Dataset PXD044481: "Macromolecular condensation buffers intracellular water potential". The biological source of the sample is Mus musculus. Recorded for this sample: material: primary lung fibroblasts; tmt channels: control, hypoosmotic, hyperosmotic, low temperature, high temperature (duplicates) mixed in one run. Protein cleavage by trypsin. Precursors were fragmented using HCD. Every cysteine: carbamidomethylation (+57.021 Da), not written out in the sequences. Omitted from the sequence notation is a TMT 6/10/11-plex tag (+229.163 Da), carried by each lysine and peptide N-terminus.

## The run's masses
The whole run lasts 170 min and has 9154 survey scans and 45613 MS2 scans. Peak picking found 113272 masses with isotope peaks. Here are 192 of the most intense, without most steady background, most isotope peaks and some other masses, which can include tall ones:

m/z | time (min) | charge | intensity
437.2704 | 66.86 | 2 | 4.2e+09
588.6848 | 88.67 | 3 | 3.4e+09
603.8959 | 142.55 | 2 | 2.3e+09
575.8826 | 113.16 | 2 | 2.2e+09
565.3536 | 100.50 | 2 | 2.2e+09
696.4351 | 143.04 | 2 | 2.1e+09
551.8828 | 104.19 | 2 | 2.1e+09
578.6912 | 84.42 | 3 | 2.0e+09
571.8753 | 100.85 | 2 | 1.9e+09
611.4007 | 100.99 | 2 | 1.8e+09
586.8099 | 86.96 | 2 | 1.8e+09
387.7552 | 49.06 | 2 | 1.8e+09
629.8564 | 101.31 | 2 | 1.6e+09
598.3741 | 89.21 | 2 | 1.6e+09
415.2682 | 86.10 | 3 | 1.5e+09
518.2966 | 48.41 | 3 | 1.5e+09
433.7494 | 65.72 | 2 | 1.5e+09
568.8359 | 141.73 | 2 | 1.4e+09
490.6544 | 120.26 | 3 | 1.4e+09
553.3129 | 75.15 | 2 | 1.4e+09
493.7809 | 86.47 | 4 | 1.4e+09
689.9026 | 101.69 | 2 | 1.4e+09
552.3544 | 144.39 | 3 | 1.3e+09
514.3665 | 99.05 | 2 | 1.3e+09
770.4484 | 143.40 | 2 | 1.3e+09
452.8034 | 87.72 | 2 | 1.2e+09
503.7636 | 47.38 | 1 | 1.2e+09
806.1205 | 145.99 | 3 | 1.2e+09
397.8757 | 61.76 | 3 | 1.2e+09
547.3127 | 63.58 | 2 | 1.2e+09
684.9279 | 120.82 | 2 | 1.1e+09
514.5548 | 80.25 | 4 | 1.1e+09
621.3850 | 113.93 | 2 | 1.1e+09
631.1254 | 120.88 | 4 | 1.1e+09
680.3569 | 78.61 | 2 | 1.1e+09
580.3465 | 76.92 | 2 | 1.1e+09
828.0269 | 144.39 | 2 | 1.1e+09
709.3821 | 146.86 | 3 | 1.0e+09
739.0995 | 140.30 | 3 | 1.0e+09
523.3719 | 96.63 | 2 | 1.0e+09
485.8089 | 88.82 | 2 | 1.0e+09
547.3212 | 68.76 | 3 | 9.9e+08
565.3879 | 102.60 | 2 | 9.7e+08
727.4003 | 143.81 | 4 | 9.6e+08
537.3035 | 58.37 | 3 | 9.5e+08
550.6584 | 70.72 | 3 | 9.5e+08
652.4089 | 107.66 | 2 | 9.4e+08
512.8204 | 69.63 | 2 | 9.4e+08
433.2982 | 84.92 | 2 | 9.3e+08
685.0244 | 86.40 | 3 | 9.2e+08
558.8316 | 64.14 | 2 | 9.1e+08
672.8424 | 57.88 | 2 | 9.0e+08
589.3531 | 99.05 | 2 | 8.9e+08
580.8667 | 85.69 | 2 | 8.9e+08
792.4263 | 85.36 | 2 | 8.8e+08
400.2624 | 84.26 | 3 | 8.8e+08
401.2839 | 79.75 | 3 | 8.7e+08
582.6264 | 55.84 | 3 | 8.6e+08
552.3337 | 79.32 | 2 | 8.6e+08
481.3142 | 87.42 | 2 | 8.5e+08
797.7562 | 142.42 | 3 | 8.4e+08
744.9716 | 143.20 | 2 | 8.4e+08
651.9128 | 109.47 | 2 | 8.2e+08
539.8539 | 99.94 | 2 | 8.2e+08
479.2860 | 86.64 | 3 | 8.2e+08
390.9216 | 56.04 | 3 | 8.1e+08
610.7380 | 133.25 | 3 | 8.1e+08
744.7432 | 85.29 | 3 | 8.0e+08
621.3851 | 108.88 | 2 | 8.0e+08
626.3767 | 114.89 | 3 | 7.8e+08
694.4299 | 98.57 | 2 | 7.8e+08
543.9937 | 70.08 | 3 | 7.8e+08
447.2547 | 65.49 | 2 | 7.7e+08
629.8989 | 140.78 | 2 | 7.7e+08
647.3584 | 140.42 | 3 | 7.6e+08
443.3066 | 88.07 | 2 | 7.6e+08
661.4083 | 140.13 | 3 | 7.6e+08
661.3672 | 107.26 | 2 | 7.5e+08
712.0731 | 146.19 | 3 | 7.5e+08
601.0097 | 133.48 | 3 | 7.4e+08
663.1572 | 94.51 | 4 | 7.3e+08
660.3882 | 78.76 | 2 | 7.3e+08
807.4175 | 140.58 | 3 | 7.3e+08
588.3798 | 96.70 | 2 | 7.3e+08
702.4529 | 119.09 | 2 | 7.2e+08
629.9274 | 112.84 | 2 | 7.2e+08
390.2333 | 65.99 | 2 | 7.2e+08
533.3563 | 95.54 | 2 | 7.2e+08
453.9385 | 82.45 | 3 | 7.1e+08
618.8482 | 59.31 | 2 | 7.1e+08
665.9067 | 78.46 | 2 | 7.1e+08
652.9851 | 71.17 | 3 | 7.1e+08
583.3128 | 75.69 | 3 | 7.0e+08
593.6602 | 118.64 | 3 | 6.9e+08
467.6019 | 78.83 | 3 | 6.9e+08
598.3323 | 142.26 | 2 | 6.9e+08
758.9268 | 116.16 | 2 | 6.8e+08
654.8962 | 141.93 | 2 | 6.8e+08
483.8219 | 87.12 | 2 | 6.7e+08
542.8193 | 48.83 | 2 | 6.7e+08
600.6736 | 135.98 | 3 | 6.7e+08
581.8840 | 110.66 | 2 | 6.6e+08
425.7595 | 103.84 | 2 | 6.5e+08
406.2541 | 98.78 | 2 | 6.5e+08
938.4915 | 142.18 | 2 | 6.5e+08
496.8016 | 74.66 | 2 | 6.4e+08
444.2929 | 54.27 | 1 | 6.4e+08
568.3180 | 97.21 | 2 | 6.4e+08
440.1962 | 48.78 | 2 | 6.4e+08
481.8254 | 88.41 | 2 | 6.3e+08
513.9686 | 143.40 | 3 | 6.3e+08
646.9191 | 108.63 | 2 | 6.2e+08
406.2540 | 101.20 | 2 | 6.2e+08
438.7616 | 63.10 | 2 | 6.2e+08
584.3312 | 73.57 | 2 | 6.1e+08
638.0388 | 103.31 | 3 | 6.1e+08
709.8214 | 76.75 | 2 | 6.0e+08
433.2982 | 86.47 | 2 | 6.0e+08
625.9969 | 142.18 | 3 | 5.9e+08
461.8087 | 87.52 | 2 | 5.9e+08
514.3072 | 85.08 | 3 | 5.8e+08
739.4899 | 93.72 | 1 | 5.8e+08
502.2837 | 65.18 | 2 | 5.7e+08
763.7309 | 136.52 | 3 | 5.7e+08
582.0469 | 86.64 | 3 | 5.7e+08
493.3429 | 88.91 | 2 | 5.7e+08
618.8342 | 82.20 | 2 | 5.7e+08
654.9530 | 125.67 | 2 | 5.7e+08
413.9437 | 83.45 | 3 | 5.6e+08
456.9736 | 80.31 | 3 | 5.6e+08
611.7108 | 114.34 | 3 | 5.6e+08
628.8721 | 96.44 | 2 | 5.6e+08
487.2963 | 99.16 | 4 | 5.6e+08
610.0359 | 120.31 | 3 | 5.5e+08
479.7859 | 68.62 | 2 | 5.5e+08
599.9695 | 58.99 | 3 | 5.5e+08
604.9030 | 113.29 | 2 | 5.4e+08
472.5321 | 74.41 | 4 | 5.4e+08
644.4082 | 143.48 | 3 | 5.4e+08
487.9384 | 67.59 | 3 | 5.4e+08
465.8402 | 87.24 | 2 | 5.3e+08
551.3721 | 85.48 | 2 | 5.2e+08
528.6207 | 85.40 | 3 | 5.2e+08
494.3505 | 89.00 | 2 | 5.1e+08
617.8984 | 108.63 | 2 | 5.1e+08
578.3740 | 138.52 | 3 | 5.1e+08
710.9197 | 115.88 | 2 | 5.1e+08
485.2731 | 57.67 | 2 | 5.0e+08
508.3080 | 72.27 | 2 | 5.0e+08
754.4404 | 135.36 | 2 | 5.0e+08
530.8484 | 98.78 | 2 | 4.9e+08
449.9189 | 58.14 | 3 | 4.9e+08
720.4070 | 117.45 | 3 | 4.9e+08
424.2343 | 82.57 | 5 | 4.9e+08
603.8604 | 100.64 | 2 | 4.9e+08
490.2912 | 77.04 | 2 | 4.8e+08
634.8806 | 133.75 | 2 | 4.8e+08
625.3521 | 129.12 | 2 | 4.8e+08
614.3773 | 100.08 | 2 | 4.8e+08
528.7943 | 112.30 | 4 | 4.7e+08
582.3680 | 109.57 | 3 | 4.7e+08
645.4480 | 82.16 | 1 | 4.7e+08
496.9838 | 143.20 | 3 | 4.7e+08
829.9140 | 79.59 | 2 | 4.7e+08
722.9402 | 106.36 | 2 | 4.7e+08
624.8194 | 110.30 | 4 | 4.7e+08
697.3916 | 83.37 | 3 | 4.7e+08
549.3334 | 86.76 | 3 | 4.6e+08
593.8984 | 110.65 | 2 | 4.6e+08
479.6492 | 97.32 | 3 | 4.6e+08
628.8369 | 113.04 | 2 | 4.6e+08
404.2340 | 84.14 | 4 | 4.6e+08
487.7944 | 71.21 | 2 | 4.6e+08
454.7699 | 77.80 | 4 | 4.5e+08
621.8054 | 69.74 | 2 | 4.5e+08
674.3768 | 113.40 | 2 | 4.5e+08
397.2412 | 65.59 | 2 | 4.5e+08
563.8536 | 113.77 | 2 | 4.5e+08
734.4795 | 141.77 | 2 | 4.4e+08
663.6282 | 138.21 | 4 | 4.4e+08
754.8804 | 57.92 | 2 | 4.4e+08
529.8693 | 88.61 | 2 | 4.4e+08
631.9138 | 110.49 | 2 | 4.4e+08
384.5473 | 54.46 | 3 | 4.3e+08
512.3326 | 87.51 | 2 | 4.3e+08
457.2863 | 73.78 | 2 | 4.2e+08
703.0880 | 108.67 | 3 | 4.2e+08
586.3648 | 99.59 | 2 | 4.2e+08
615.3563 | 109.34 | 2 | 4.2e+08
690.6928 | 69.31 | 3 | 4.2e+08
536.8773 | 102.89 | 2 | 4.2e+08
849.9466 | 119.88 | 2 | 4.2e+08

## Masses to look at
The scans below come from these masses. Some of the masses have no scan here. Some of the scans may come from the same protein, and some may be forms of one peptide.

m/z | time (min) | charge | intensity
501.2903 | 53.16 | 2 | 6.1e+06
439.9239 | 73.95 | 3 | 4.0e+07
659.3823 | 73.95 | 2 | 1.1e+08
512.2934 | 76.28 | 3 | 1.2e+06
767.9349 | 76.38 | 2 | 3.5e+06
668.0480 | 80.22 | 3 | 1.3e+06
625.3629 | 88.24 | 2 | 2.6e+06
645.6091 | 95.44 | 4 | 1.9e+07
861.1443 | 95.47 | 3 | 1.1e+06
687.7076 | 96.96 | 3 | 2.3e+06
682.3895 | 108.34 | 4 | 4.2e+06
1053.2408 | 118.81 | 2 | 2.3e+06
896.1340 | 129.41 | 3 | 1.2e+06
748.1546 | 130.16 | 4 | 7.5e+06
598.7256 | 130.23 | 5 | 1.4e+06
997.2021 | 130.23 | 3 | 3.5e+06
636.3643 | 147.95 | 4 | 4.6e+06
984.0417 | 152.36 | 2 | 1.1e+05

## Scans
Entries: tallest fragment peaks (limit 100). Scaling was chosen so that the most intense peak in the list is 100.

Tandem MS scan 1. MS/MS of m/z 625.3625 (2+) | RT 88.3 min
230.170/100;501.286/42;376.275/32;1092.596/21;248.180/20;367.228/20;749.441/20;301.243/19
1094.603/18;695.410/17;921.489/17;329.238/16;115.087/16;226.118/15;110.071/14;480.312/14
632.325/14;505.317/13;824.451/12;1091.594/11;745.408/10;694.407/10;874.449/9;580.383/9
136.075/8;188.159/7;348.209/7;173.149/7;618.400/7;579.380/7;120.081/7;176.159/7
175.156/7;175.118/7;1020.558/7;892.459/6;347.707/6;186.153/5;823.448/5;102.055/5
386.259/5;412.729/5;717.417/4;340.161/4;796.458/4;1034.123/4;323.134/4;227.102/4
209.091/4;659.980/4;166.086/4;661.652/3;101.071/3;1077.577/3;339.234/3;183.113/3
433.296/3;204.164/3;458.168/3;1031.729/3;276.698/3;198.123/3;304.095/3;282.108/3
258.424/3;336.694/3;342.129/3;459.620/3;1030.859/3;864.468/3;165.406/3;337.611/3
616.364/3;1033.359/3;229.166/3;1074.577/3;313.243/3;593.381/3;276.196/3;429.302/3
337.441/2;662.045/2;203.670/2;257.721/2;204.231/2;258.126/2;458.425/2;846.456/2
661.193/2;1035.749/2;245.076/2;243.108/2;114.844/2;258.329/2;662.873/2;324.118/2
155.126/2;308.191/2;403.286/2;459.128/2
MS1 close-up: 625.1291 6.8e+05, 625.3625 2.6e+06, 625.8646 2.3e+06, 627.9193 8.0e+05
Candidates, best first:
1. VGDMLEK - 99%
Protein: PCI domain-containing protein 2 (Pcid2, Q8BFV2)
Matched peaks:
102.055	imm. E
230.170	whole tag
301.243	a1+
304.095	GDM internal
329.238	b1+
376.275	y1+
386.259	b2+
501.286	b3+
505.317	y2+
618.400	y3+
632.325	b4+
717.417	a5+
745.408	b5+
749.441	y4+
846.456	y5-H2O+
864.468	y5+
874.449	b6+
921.489	y6+

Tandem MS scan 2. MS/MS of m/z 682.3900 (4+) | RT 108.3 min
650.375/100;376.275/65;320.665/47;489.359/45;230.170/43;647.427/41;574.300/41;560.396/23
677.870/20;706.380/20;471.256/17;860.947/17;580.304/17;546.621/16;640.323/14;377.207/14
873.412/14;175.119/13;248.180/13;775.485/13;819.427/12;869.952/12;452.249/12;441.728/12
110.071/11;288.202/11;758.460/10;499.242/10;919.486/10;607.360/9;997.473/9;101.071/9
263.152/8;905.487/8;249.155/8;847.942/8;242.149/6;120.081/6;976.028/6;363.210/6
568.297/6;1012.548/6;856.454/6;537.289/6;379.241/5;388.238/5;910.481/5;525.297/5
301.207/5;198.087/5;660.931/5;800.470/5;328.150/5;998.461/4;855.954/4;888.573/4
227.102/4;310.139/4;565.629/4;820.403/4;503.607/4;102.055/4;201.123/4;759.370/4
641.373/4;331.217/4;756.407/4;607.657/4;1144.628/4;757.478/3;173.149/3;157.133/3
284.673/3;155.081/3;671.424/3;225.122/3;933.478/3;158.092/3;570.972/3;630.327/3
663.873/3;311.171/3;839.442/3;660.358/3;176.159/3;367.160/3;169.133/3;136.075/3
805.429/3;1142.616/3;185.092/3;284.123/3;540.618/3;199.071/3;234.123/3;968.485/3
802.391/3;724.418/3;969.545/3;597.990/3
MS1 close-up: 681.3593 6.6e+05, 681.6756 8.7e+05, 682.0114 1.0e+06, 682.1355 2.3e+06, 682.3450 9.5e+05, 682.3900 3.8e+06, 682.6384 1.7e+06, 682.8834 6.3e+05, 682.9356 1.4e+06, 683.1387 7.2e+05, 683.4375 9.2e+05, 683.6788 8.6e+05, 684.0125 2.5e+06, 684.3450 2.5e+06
Candidates, best first:
1. ASHDLEDKGPETVLQSAIK at M+1 - 99%
Protein: Ubiquitin carboxyl-terminal hydrolase 25 (Usp25, P57080)
Matched peaks:
101.071	imm. Q
102.055	imm. E
110.071	imm. H
155.081	GP internal
201.123	TV internal
227.102	PE internal
230.170	whole tag
242.149	LQ internal
263.152	b3++
284.123	GPE internal
301.207	b1+
310.139	PET-H2O internal
320.665	b4++
328.150	PET internal
376.275	y1+
377.207	b5++
379.241	y5-H2O++
388.238	b2+
441.728	b6++
452.249	b8+++
471.256	b9+++
489.359	y2+
499.242	b7++
503.607	b10+++
525.297	b3+
546.621	b11+++
560.396	y3+
580.304	b12+++
640.323	b4+
647.427	y4+
677.870	b8++
706.380	b9++
757.478	y5-H2O+
758.460	y5-NH3+
775.485	y5+
819.427	b11++
860.947	b12-H2O++
869.952	b12++
888.573	y6+
910.481	b13-H2O++
919.486	b13++
976.028	b14++
997.473	b7+

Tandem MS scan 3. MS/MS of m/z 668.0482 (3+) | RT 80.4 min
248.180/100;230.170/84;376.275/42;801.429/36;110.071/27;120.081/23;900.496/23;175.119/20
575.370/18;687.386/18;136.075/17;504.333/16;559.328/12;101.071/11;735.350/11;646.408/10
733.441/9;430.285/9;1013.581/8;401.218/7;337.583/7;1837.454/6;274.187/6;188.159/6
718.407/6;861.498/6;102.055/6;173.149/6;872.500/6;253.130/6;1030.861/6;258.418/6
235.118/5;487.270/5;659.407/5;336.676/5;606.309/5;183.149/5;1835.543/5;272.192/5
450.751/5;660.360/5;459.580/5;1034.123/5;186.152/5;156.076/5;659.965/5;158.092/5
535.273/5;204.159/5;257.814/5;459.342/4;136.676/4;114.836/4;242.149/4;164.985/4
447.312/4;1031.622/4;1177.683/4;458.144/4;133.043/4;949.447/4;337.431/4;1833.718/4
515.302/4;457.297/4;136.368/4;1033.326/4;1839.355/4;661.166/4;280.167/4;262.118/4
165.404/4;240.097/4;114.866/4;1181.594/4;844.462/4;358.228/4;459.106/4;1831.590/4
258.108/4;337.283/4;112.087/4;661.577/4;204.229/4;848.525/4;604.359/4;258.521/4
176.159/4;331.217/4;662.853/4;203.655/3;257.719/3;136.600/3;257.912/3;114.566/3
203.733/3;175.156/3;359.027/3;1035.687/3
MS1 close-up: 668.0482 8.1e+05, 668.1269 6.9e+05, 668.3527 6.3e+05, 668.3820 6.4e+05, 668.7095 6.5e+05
Candidates, best first:
1. TVEQNVLQQSAAQK - 99%
Protein: Ubiquitin carboxyl-terminal hydrolase 25 (Usp25, P57080)
Matched peaks:
101.071	imm. Q
102.055	imm. E
230.170	whole tag
331.217	b1+
376.275	y1+
430.285	b2+
504.333	y2+
559.328	b3+
575.370	y3+
646.408	y4+
687.386	b4+
733.441	y5+
801.429	b5+
861.498	y6+
872.500	a6+
900.496	b6+
1013.581	b7+

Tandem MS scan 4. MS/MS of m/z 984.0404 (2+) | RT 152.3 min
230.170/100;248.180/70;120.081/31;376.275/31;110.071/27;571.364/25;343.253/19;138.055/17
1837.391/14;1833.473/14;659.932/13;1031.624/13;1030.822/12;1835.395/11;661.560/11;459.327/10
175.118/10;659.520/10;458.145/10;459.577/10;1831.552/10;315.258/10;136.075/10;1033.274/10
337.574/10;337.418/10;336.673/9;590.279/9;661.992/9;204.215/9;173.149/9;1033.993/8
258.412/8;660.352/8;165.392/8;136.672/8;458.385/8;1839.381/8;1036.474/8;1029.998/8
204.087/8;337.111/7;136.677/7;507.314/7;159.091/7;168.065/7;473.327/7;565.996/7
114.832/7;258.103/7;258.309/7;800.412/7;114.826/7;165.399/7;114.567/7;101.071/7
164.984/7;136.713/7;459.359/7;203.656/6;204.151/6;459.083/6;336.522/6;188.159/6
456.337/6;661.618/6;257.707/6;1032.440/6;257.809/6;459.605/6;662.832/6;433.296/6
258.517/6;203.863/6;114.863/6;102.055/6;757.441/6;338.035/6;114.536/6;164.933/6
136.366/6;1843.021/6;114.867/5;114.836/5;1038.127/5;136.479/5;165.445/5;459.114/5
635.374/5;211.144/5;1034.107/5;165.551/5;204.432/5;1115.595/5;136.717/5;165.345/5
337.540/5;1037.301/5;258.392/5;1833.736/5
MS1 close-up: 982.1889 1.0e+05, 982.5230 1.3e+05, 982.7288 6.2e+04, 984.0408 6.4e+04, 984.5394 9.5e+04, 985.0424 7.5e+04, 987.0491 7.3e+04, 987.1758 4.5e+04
Candidates, best first:
1. LLDWLEDAFQMK - 75%
Protein: Ubiquitin carboxyl-terminal hydrolase 25 (Usp25, P57080), if the peptide is right
Matched peaks:
101.071	imm. Q
102.055	imm. E
120.081	imm. F
159.091	imm. W
230.170	whole tag
315.258	a1+
343.253	b1+
376.275	y1+
456.337	b2+
507.314	y2+
571.364	b3+
635.374	y3+
757.441	b4+

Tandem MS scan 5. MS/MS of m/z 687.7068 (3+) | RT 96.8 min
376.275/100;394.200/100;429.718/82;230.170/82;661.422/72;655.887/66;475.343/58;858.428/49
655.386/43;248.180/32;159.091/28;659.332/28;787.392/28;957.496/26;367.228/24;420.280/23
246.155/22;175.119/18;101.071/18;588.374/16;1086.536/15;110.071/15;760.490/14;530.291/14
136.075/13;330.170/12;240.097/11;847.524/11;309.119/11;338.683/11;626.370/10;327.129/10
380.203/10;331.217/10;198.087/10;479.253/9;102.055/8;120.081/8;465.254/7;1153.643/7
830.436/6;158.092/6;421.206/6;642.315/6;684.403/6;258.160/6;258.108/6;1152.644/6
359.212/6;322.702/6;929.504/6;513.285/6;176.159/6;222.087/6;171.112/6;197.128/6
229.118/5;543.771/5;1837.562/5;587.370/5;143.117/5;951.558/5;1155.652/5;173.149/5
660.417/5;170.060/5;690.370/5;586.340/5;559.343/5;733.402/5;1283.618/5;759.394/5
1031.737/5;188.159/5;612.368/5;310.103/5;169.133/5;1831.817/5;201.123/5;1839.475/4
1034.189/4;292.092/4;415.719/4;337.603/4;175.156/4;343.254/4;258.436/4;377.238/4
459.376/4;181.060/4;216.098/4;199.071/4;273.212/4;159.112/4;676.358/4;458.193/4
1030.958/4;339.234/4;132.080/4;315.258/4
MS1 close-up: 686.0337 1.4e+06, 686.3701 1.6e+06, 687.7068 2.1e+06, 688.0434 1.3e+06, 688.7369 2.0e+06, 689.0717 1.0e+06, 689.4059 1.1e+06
Candidates, best first:
1. HYEQAVEQSVWVK - 99%
Protein: Tectonin beta-propeller repeat-containing protein 1 (Tecpr1, Q80VP0)
Matched peaks:
101.071	imm. Q
102.055	imm. E
110.071	imm. H
136.075	imm. Y
143.117	AV-CO internal
159.091	imm. W
171.112	AV internal
198.087	QS-H2O internal
201.123	VE-CO internal
216.098	QS internal
229.118	VE internal
230.170	whole tag
240.097	EQ-H2O internal
258.108	EQ internal
322.702	y3-NH3++
330.170	b3++
331.217	y3++
339.234	a1+
367.228	b1+
376.275	y1+
394.200	b4++
421.206	b5-NH3++
429.718	b5++
475.343	y2+
479.253	b6++
530.291	b2+
543.771	b7++
642.315	b9-H2O++
659.332	b3+
661.422	y3+
759.394	a4+
760.490	y4+
787.392	b4+
830.436	a5+
847.524	y5+
858.428	b5+
929.504	a6+
957.496	b6+
1086.536	b7+
1283.618	b9-H2O+

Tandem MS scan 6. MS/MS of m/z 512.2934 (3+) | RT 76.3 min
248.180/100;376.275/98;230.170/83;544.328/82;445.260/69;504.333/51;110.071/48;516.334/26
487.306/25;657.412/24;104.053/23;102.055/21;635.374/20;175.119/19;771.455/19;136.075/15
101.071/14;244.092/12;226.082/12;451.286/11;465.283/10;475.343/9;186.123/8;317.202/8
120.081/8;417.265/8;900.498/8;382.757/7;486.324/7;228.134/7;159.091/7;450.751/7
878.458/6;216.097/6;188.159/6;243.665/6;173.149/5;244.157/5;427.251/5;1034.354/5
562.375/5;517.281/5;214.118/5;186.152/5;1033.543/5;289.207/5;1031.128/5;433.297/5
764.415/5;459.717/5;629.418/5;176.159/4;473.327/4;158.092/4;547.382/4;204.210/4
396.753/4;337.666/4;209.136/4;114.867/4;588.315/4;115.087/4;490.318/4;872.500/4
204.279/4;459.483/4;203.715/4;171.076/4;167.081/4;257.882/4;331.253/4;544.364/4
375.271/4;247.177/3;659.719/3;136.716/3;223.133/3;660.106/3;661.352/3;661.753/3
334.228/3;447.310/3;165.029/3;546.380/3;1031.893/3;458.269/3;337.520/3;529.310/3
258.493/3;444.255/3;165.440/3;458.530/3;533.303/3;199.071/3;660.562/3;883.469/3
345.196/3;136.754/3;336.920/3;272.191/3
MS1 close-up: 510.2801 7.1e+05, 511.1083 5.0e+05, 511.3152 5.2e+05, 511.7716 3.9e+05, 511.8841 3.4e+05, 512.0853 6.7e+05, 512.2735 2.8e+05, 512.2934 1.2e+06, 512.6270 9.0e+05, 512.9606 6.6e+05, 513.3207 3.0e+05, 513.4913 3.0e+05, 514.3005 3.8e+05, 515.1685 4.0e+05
Candidates, best first:
1. SQVINEMQK - 99%
Protein: Autophagy protein 5 (Atg5, Q99J83)
Matched peaks:
101.071	imm. Q
102.055	imm. E
104.053	imm. M
216.097	NE-CO internal
226.082	NE-H2O internal
228.134	QV internal
230.170	whole tag
244.092	NE internal
244.157	y2-NH3++
289.207	a1+
317.202	b1+
376.275	y1+
417.265	a2+
427.251	b2-H2O+
445.260	b2+
486.324	y2-H2O+
487.306	y2-NH3+
504.333	y2+
516.334	a3+
544.328	b3+
629.418	a4+
635.374	y3+
657.412	b4+
764.415	y4+
771.455	b5+
872.500	a6+
878.458	y5+
883.469	b6-NH3+
900.498	b6+

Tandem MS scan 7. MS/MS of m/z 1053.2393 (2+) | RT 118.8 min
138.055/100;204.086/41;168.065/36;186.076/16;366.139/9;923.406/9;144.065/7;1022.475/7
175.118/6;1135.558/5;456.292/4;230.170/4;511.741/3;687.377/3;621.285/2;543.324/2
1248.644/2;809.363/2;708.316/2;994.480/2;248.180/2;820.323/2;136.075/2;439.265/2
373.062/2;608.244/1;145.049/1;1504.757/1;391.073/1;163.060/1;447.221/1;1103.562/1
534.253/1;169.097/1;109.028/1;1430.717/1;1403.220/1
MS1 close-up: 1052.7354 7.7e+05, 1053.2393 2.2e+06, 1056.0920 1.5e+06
Candidates, best first: no confident match

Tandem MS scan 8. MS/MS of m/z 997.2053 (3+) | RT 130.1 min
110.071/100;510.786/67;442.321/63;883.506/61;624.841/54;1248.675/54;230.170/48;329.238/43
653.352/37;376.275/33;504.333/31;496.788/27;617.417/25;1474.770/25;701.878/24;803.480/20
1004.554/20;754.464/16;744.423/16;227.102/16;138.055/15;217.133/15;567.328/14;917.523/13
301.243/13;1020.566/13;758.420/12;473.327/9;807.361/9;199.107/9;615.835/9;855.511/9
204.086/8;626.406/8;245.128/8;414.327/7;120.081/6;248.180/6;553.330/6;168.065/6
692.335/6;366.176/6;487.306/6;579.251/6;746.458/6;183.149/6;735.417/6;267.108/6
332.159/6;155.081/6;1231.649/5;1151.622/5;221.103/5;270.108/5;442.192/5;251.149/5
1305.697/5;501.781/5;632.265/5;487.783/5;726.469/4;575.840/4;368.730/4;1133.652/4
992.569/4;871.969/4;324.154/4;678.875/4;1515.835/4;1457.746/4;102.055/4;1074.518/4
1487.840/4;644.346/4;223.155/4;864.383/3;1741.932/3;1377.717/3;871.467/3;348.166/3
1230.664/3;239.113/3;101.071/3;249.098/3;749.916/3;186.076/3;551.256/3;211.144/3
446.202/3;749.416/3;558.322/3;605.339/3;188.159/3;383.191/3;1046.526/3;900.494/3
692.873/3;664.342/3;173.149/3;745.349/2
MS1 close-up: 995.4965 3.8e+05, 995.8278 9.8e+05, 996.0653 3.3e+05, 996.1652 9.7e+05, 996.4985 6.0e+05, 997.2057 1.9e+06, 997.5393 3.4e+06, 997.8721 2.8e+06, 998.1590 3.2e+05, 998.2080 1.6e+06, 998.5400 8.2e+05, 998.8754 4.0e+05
Candidates, best first:
1. VIPSQEHLDGPLPEPFSNGEIQK - 99%
Protein: Na(+)/H(+) exchange regulatory cofactor NHE-RF1 (Nherf1, P70441)
Matched peaks:
101.071	imm. Q
102.055	imm. E
110.071	imm. H
120.081	imm. F
155.081	GP internal
183.149	IP-CO internal
199.107	PE-CO internal
211.144	IP internal
217.133	PF-CO internal
223.155	HL-CO internal
227.102	PE internal
230.170	whole tag
239.113	EH-CO internal
245.128	PF internal
249.098	EH-H2O internal
251.149	HL internal
267.108	EH internal
270.108	DGP internal
301.243	a1+
324.154	PEP internal
329.238	b1+
332.159	PFS internal
366.176	HLD internal
376.275	y1+
383.191	LDGP internal
414.327	a2+
442.192	PSQE internal
442.321	b2+
446.202	PFSN internal
487.306	y2-NH3+
501.781	b7-H2O++
504.333	y2+
510.786	b7++
558.322	b8-H2O++
567.328	b8++
579.251	PSQEH internal
615.835	b9-H2O++
617.417	y3+
624.841	b9++
626.406	b4+
632.265	PFSNGE internal
644.346	b10-H2O++
653.352	b10++
692.335	PSQEHL internal
692.873	b11-H2O++
701.878	b11++
726.469	a5+
746.458	y4+
749.416	b12-H2O++
749.916	b12-H2O++ isotope
754.464	b5+
758.420	b12++
803.480	y5+
855.511	a6+
871.467	b14++
871.969	b14++ isotope
883.506	b6+
900.494	y6-NH3+
917.523	y6+
992.569	a7+
1004.554	y7+
1020.566	b7+
1133.652	b8+
1151.622	y8+
1230.664	b9-H2O+
1231.649	b9-NH3+
1248.675	b9+
1305.697	b10+
1377.717	y10+
1457.746	y11-NH3+
1474.770	y11+
1487.840	a12+
1515.835	b12+
1741.932	b14+

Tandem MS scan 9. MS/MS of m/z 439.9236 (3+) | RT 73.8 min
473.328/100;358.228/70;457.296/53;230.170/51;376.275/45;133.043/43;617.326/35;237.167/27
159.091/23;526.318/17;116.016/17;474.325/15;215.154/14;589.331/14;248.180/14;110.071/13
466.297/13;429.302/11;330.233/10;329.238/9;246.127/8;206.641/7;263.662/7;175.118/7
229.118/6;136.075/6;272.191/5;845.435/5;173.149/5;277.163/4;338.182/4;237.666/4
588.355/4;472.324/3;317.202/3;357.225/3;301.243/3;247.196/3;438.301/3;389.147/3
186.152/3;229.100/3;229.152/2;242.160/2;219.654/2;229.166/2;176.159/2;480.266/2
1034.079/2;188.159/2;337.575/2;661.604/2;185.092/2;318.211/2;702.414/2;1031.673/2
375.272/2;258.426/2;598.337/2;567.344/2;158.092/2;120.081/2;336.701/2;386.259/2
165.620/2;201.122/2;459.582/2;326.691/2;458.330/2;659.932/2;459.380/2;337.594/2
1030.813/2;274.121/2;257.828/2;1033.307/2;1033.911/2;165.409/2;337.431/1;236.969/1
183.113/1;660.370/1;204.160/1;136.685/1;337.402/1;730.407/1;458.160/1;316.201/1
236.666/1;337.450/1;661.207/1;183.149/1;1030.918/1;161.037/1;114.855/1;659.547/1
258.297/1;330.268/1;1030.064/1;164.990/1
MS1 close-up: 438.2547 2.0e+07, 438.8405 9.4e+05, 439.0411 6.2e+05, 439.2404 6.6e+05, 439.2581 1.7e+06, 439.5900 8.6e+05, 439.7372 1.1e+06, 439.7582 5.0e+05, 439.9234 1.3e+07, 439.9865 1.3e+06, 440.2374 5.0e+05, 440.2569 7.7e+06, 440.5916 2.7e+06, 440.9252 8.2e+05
Candidates, best first:
1. QVCIDPK - 99%
Protein: Stromal cell-derived factor 1 (Cxcl12, P40224)
Matched peaks:
133.043	imm. C(cam)
201.122	ID-CO internal
229.118	ID internal
230.170	whole tag
237.167	y2++
246.127	CI-CO internal
274.121	CI internal
330.233	a1+
358.228	b1+
376.275	y1+
389.147	CID internal
429.302	a2+
457.296	b2+
473.328	y2+
588.355	y3+
589.331	a3+
617.326	b3+
702.414	a4+
730.407	b4+
845.435	b5+

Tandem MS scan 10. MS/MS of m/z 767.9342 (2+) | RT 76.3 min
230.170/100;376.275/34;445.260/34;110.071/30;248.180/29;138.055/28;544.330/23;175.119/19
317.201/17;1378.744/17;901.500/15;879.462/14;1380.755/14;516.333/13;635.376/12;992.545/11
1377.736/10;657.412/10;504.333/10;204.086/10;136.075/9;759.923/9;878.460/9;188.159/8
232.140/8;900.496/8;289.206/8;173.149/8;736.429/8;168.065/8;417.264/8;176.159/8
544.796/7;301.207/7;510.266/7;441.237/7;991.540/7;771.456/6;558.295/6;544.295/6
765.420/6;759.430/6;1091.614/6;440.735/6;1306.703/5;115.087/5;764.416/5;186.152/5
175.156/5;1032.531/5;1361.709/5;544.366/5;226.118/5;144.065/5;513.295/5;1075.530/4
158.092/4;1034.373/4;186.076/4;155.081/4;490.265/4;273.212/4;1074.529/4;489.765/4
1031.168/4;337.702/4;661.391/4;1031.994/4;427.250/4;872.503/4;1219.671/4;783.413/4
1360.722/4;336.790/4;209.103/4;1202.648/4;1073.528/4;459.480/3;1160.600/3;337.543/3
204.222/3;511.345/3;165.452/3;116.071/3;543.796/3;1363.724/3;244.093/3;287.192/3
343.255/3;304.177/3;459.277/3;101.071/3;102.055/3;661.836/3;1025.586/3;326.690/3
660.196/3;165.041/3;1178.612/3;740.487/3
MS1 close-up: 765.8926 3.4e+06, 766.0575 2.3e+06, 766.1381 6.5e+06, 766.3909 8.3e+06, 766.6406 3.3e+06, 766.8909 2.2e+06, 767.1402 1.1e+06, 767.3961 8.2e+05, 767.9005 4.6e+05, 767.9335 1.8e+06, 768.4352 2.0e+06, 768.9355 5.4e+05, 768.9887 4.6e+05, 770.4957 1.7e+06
Same neutral mass as scan 6, at another charge and at about the same time. Recurring here: scan 6's b4+, b5+, b6+, y1+, y2+, y3+, y4+ and y5+.
Candidates, best first:
1. SQVINEMQK - 99%
Protein: Autophagy protein 5 (Atg5, Q99J83)
Matched peaks:
101.071	imm. Q
102.055	imm. E
230.170	whole tag
289.206	a1+
317.201	b1+
376.275	y1+
417.264	a2+
427.250	b2-H2O+
445.260	b2+
504.333	y2+
516.333	a3+
544.330	b3+
635.376	y3+
657.412	b4+
764.416	y4+
771.456	b5+
872.503	a6+
878.460	y5+
900.496	b6+
991.540	y6+

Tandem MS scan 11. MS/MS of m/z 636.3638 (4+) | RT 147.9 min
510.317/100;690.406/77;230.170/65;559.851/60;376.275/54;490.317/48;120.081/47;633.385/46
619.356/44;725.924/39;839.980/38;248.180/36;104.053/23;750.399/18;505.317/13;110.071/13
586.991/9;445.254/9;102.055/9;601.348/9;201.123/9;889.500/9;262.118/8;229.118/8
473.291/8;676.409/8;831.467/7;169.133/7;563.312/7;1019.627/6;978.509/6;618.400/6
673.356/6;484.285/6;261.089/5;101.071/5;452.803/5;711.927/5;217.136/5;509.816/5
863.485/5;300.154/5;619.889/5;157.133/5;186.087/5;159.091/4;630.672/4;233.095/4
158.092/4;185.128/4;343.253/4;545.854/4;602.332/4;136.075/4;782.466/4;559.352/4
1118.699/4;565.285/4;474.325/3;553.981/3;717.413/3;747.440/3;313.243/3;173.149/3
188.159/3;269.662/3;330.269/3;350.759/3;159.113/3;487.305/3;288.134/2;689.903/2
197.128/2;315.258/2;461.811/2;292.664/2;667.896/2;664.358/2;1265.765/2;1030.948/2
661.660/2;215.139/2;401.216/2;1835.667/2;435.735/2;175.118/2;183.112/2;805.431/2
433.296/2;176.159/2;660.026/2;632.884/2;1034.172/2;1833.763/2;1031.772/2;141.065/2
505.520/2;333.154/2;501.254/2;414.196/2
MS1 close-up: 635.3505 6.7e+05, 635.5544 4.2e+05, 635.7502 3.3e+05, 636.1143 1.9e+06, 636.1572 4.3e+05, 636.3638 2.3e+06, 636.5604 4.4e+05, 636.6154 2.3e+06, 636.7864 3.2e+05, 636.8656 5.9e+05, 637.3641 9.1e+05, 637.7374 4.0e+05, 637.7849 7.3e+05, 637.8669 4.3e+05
Candidates, best first:
1. LKGFDVFNALDLMENK at M+1 - 99%
Protein: Glycylpeptide N-tetradecanoyltransferase 2 (Nmt2, O70311)
Matched peaks:
102.055	imm. E
104.053	imm. M
120.081	imm. F
157.133	AL-CO internal
158.092	NA-CO internal
185.128	AL internal
186.087	NA internal
201.123	LD-CO internal
229.118	LD internal
230.170	whole tag
233.095	ME-CO internal
261.089	ME internal
262.118	FN internal
300.154	ALD internal
315.258	a1+
333.154	FNA internal
343.253	b1+
350.759	b2++
376.275	y1+
414.196	NALD internal
452.803	b4++
473.291	y2-NH3+
490.317	y2+
510.317	b5++
559.851	b6++
601.348	y3-H2O+
602.332	y3-NH3+
619.356	y3+
633.385	b7++
690.406	b8++
717.413	b9-NH3++
725.924	b9++
750.399	y4+
782.466	b10++
831.467	b11-NH3++
839.980	b11++
863.485	y5+
978.509	y6+
1019.627	b5+
1118.699	b6+
1265.765	b7+

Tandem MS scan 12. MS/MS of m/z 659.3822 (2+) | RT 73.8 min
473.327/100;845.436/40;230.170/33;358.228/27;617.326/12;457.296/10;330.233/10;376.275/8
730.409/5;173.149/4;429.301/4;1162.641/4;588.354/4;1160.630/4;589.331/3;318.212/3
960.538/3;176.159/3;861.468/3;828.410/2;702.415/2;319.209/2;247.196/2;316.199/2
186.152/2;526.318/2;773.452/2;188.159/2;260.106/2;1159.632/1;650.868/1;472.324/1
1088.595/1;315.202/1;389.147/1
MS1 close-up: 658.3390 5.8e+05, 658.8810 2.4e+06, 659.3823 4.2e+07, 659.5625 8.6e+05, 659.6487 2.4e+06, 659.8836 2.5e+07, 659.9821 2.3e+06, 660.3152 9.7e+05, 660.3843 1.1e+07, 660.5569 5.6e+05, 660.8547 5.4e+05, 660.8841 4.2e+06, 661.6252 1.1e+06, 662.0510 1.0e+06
The same neutral mass as scan 9, at another charge and at about the same time. Recurring here: scan 9's b1+, b2+, b3+, b4+, b5+, y1+, y2+ and y3+.
Candidates, best first:
1. QVCIDPK - 99%
Protein: Stromal cell-derived factor 1 (Cxcl12, P40224)
Matched peaks:
230.170	whole tag
260.106	VC internal
330.233	a1+
358.228	b1+
376.275	y1+
389.147	CID internal
429.301	a2+
457.296	b2+
473.327	y2+
588.354	y3+
589.331	a3+
617.326	b3+
650.868	precursor-NH3++
702.415	a4+
730.409	b4+
828.410	b5-NH3+
845.436	b5+
861.468	y5+
960.538	y6+

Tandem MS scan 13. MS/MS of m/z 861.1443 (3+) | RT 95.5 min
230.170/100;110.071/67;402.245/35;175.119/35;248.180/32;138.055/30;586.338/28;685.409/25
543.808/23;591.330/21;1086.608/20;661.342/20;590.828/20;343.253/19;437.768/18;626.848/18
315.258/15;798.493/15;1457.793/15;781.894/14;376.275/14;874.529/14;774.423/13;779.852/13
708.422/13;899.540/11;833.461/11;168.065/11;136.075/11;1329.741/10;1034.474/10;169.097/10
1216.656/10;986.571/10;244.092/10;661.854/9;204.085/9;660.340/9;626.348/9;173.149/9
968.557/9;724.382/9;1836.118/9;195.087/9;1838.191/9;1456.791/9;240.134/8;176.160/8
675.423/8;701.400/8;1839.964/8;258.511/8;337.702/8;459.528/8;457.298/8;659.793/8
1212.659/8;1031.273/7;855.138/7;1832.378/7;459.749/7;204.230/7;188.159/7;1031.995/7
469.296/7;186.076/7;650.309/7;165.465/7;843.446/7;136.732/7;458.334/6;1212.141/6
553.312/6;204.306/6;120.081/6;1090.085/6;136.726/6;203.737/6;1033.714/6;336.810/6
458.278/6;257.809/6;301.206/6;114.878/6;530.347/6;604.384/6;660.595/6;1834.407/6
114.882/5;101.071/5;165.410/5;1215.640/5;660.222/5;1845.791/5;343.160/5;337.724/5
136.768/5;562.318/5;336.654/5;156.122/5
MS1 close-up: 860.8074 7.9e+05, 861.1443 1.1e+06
Candidates, best first:
1. LNEVITSHGAIEPDKDNIR at M+2 - 99%
Protein: Glycylpeptide N-tetradecanoyltransferase 2 (Nmt2, O70311)
Matched peaks:
110.071	imm. H
175.119	y1+
230.170	whole tag
315.258	a1+
343.160	NEV internal
343.253	b1+
402.245	y3+
437.768	y5++
457.298	b2+
543.808	y7++
553.312	b8-H2O++
562.318	b8++
586.338	b3+
590.828	b9++
591.330	b9++ isotope
626.348	b10++
626.848	b10++ isotope
685.409	b4+
798.493	b5+
874.529	y5+
899.540	b6+
968.557	b7-H2O+
986.571	b7+
1086.608	y7+
1215.640	y8+
1456.791	y11+
1457.793	y11+ isotope

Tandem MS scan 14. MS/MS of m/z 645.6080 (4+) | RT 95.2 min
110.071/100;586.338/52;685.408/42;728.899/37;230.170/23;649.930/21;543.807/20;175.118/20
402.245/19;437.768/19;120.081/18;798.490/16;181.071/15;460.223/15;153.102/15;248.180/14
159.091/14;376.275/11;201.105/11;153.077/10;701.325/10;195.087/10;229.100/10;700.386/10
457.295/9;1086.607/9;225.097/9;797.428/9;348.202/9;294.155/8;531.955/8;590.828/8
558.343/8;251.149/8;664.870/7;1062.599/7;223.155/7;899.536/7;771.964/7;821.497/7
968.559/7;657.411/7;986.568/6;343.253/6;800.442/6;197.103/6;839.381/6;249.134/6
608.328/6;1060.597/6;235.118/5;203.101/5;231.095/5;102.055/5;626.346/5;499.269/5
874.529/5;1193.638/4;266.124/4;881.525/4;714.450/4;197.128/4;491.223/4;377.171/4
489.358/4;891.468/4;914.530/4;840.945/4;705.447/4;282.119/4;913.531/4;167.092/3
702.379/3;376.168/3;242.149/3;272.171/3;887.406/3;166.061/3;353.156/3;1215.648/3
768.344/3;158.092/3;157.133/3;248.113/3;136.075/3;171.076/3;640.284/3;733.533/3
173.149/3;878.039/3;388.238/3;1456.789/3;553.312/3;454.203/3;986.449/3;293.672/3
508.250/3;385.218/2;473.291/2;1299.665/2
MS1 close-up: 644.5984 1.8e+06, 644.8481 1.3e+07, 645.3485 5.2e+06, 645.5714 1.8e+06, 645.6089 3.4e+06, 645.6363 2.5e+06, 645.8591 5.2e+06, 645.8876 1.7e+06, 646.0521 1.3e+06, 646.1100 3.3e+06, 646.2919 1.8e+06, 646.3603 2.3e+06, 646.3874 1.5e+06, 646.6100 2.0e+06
Candidates, best first:
1. LNEVITSHGAIEPDKDNIR - 99%
Protein: Glycylpeptide N-tetradecanoyltransferase 2 (Nmt2, O70311)
Matched peaks:
102.055	imm. E
110.071	imm. H
158.092	y1-NH3+
167.092	HG-CO internal
175.118	y1+
195.087	HG internal
197.103	SH-CO internal
225.097	SH internal
230.170	whole tag
242.149	GAI internal
266.124	HGA internal
282.119	SHG internal
343.253	b1+
353.156	SHGA internal
385.218	y3-NH3+
402.245	y3+
437.768	y5++
457.295	b2+
473.291	DK internal
531.955	y12+++
543.807	y7++
553.312	b8-H2O++
558.343	a3+
586.338	b3+
590.828	b9++
608.328	y8++
626.346	b10++
657.411	a4+
664.870	y9++
685.408	b4+
700.386	y10++
728.899	y11++
797.428	y12++
798.490	b5+
840.945	y13++
874.529	y5+
881.525	b6-H2O+
891.468	y14++
899.536	b6+
968.559	b7-H2O+
986.568	b7+
1086.607	y7+
1215.648	y8+
1456.789	y11+

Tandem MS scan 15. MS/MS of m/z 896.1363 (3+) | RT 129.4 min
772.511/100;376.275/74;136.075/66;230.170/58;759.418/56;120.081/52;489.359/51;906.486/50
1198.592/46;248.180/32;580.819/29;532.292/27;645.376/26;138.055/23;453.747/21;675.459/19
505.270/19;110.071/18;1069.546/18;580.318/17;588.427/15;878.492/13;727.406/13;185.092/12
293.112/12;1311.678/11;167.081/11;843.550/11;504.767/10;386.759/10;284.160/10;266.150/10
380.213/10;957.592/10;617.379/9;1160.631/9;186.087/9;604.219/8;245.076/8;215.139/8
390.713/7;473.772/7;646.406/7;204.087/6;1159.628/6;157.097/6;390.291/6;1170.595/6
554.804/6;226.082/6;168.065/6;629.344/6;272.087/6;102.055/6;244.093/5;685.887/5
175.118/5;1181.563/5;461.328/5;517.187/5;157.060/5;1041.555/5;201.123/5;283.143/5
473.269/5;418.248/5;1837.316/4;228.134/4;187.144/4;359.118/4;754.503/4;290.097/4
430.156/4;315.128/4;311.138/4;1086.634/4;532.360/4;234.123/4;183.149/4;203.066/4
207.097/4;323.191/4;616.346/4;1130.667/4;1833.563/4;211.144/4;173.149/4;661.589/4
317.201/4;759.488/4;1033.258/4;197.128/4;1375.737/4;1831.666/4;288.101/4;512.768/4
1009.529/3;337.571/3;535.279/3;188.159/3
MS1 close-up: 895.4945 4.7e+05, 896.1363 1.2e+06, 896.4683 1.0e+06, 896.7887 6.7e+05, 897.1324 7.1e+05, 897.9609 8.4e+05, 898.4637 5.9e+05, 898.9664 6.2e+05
Candidates, best first:
1. STNINFYEISSDENAPSVIK - 99%
Protein: Integrin alpha-2 (Itga2, Q62469)
Matched peaks:
102.055	imm. E
120.081	imm. F
136.075	imm. Y
157.097	PS-CO internal
167.081	PS-H2O internal
185.092	PS internal
186.087	NA internal
201.123	IS internal
203.066	SD internal
226.082	EN-H2O internal
228.134	NI internal
230.170	whole tag
244.093	EN internal
245.076	DE internal
266.150	PSV-H2O internal
272.087	SSD-H2O internal
283.143	FY-CO internal
284.160	PSV internal
290.097	SSD internal
293.112	YE internal
311.138	FY internal
315.128	ENA internal
317.201	b1+
359.118	DEN internal
376.275	y1+
386.759	y5++
418.248	b2+
430.156	DENA internal
489.359	y2+
532.292	b3+
588.427	y3+
617.379	a4+
645.376	b4+
675.459	y4+
754.503	y5-H2O+
759.418	b5+
772.511	y5+
843.550	y6+
878.492	a6+
906.486	b6+
957.592	y7+
1041.555	a7+
1069.546	b7+
1086.634	y8+
1170.595	a8+
1181.563	b8-NH3+
1198.592	b8+
1311.678	b9+

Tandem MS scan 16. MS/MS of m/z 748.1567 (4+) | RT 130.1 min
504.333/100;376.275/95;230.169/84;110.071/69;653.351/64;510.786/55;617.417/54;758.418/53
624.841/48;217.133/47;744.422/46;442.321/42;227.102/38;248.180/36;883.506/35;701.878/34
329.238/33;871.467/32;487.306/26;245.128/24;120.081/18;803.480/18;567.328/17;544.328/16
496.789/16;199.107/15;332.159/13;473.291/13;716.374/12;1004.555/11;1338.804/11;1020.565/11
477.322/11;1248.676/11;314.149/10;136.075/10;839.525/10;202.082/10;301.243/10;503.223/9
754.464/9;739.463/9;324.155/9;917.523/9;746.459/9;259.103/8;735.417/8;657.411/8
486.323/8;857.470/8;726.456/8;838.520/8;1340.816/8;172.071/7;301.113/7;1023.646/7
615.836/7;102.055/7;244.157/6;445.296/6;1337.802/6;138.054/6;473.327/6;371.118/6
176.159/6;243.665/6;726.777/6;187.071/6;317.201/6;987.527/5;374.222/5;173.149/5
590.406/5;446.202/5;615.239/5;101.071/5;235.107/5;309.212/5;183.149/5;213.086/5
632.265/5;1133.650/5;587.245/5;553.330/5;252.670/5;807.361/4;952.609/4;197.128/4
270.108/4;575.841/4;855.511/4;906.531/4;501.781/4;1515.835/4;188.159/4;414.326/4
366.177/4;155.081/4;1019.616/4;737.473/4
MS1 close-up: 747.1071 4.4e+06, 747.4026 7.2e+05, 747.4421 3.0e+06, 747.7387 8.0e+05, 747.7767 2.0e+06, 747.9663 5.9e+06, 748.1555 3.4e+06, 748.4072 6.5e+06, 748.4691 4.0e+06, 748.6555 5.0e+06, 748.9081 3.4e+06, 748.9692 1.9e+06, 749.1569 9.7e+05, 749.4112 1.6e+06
Same neutral mass as scan 8, at another charge and at about the same time. Shared peaks include that scan's b14++, y1+, y2+, y3+, y4+, y5+, y6+ and y7+.
Candidates, best first:
1. VIPSQEHLDGPLPEPFSNGEIQK - 99%
Protein: Na(+)/H(+) exchange regulatory cofactor NHE-RF1 (Nherf1, P70441)
Matched peaks:
101.071	imm. Q
102.055	imm. E
110.071	imm. H
120.081	imm. F
155.081	GP internal
172.071	NG internal
187.071	GE internal
199.107	PE-CO internal
202.082	SN internal
217.133	PF-CO internal
227.102	PE internal
230.169	whole tag
235.107	FS internal
244.157	y2-NH3++
245.128	PF internal
252.670	y2++
259.103	SNG internal
270.108	DGP internal
301.113	NGE internal
301.243	a1+
309.212	y3++
314.149	PFS-H2O internal
324.155	PEP internal
329.238	b1+
332.159	PFS internal
366.177	HLD internal
376.275	y1+
414.326	a2+
442.321	b2+
446.202	PFSN internal
486.323	y2-H2O+
487.306	y2-NH3+
501.781	b7-H2O++
503.223	PFSNG internal
504.333	y2+
510.786	b7++
567.328	b8++
615.836	b9-H2O++
617.417	y3+
624.841	b9++
632.265	PFSNGE internal
653.351	b10++
701.878	b11++
746.459	y4+
754.464	b5+
758.418	b12++
803.480	y5+
855.511	a6+
871.467	b14++
883.506	b6+
917.523	y6+
987.527	y7-NH3+
1004.555	y7+
1020.565	b7+
1133.650	b8+
1248.676	b9+
1515.835	b12+
Apparently also in the isolation window: SGVAITFLTK (2+), giving b2+ 374.222, b3+ 473.291, y2+ 477.322, b4+ 544.328, y3+ 590.406, b5+ 657.411, y4+ 737.473, y5+ 838.520

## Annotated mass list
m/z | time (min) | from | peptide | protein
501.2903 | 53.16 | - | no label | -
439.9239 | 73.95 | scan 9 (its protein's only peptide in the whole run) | QVCIDPK | Cxcl12 (rests on one peptide)
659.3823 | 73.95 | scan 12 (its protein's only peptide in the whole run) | QVCIDPK | Cxcl12 (rests on one peptide)
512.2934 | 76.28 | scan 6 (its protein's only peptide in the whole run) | SQVINEMQK | Atg5 (rests on one peptide)
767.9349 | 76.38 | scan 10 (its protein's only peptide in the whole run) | SQVINEMQK | Atg5 (rests on one peptide)
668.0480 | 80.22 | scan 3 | TVEQNVLQQSAAQK | Usp25
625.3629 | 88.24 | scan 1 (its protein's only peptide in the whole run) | VGDMLEK | Pcid2 (rests on one peptide)
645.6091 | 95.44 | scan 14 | LNEVITSHGAIEPDKDNIR | Nmt2
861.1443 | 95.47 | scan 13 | LNEVITSHGAIEPDKDNIR at M+2 | Nmt2
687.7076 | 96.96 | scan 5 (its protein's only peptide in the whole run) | HYEQAVEQSVWVK | Tecpr1 (rests on one peptide)
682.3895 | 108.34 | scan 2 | ASHDLEDKGPETVLQSAIK at M+1 | Usp25
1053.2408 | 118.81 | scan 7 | no label | -
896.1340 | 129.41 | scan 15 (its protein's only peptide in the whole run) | STNINFYEISSDENAPSVIK | Itga2 (rests on one peptide)
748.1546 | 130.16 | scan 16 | VIPSQEHLDGPLPEPFSNGEIQK | Nherf1
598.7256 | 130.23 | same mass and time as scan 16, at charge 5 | VIPSQEHLDGPLPEPFSNGEIQK | Nherf1
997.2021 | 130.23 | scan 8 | VIPSQEHLDGPLPEPFSNGEIQK | Nherf1
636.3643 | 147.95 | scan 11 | LKGFDVFNALDLMENK at M+1 | Nmt2
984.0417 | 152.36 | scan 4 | LLDWLEDAFQMK (uncertain) | Usp25, if the peptide is right

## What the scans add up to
- Scans 2 and 3: 2 peptides of Ubiquitin carboxyl-terminal hydrolase 25 (Usp25, P57080). These scans cover residues 2-15 and 764-782 of its 1055 residues. Scan 4 may belong here too.
- Scans 11, 13 and 14: 2 peptides of Glycylpeptide N-tetradecanoyltransferase 2 (Nmt2, O70311). These scans cover residues 161-179 and 477-492 of its 529 residues.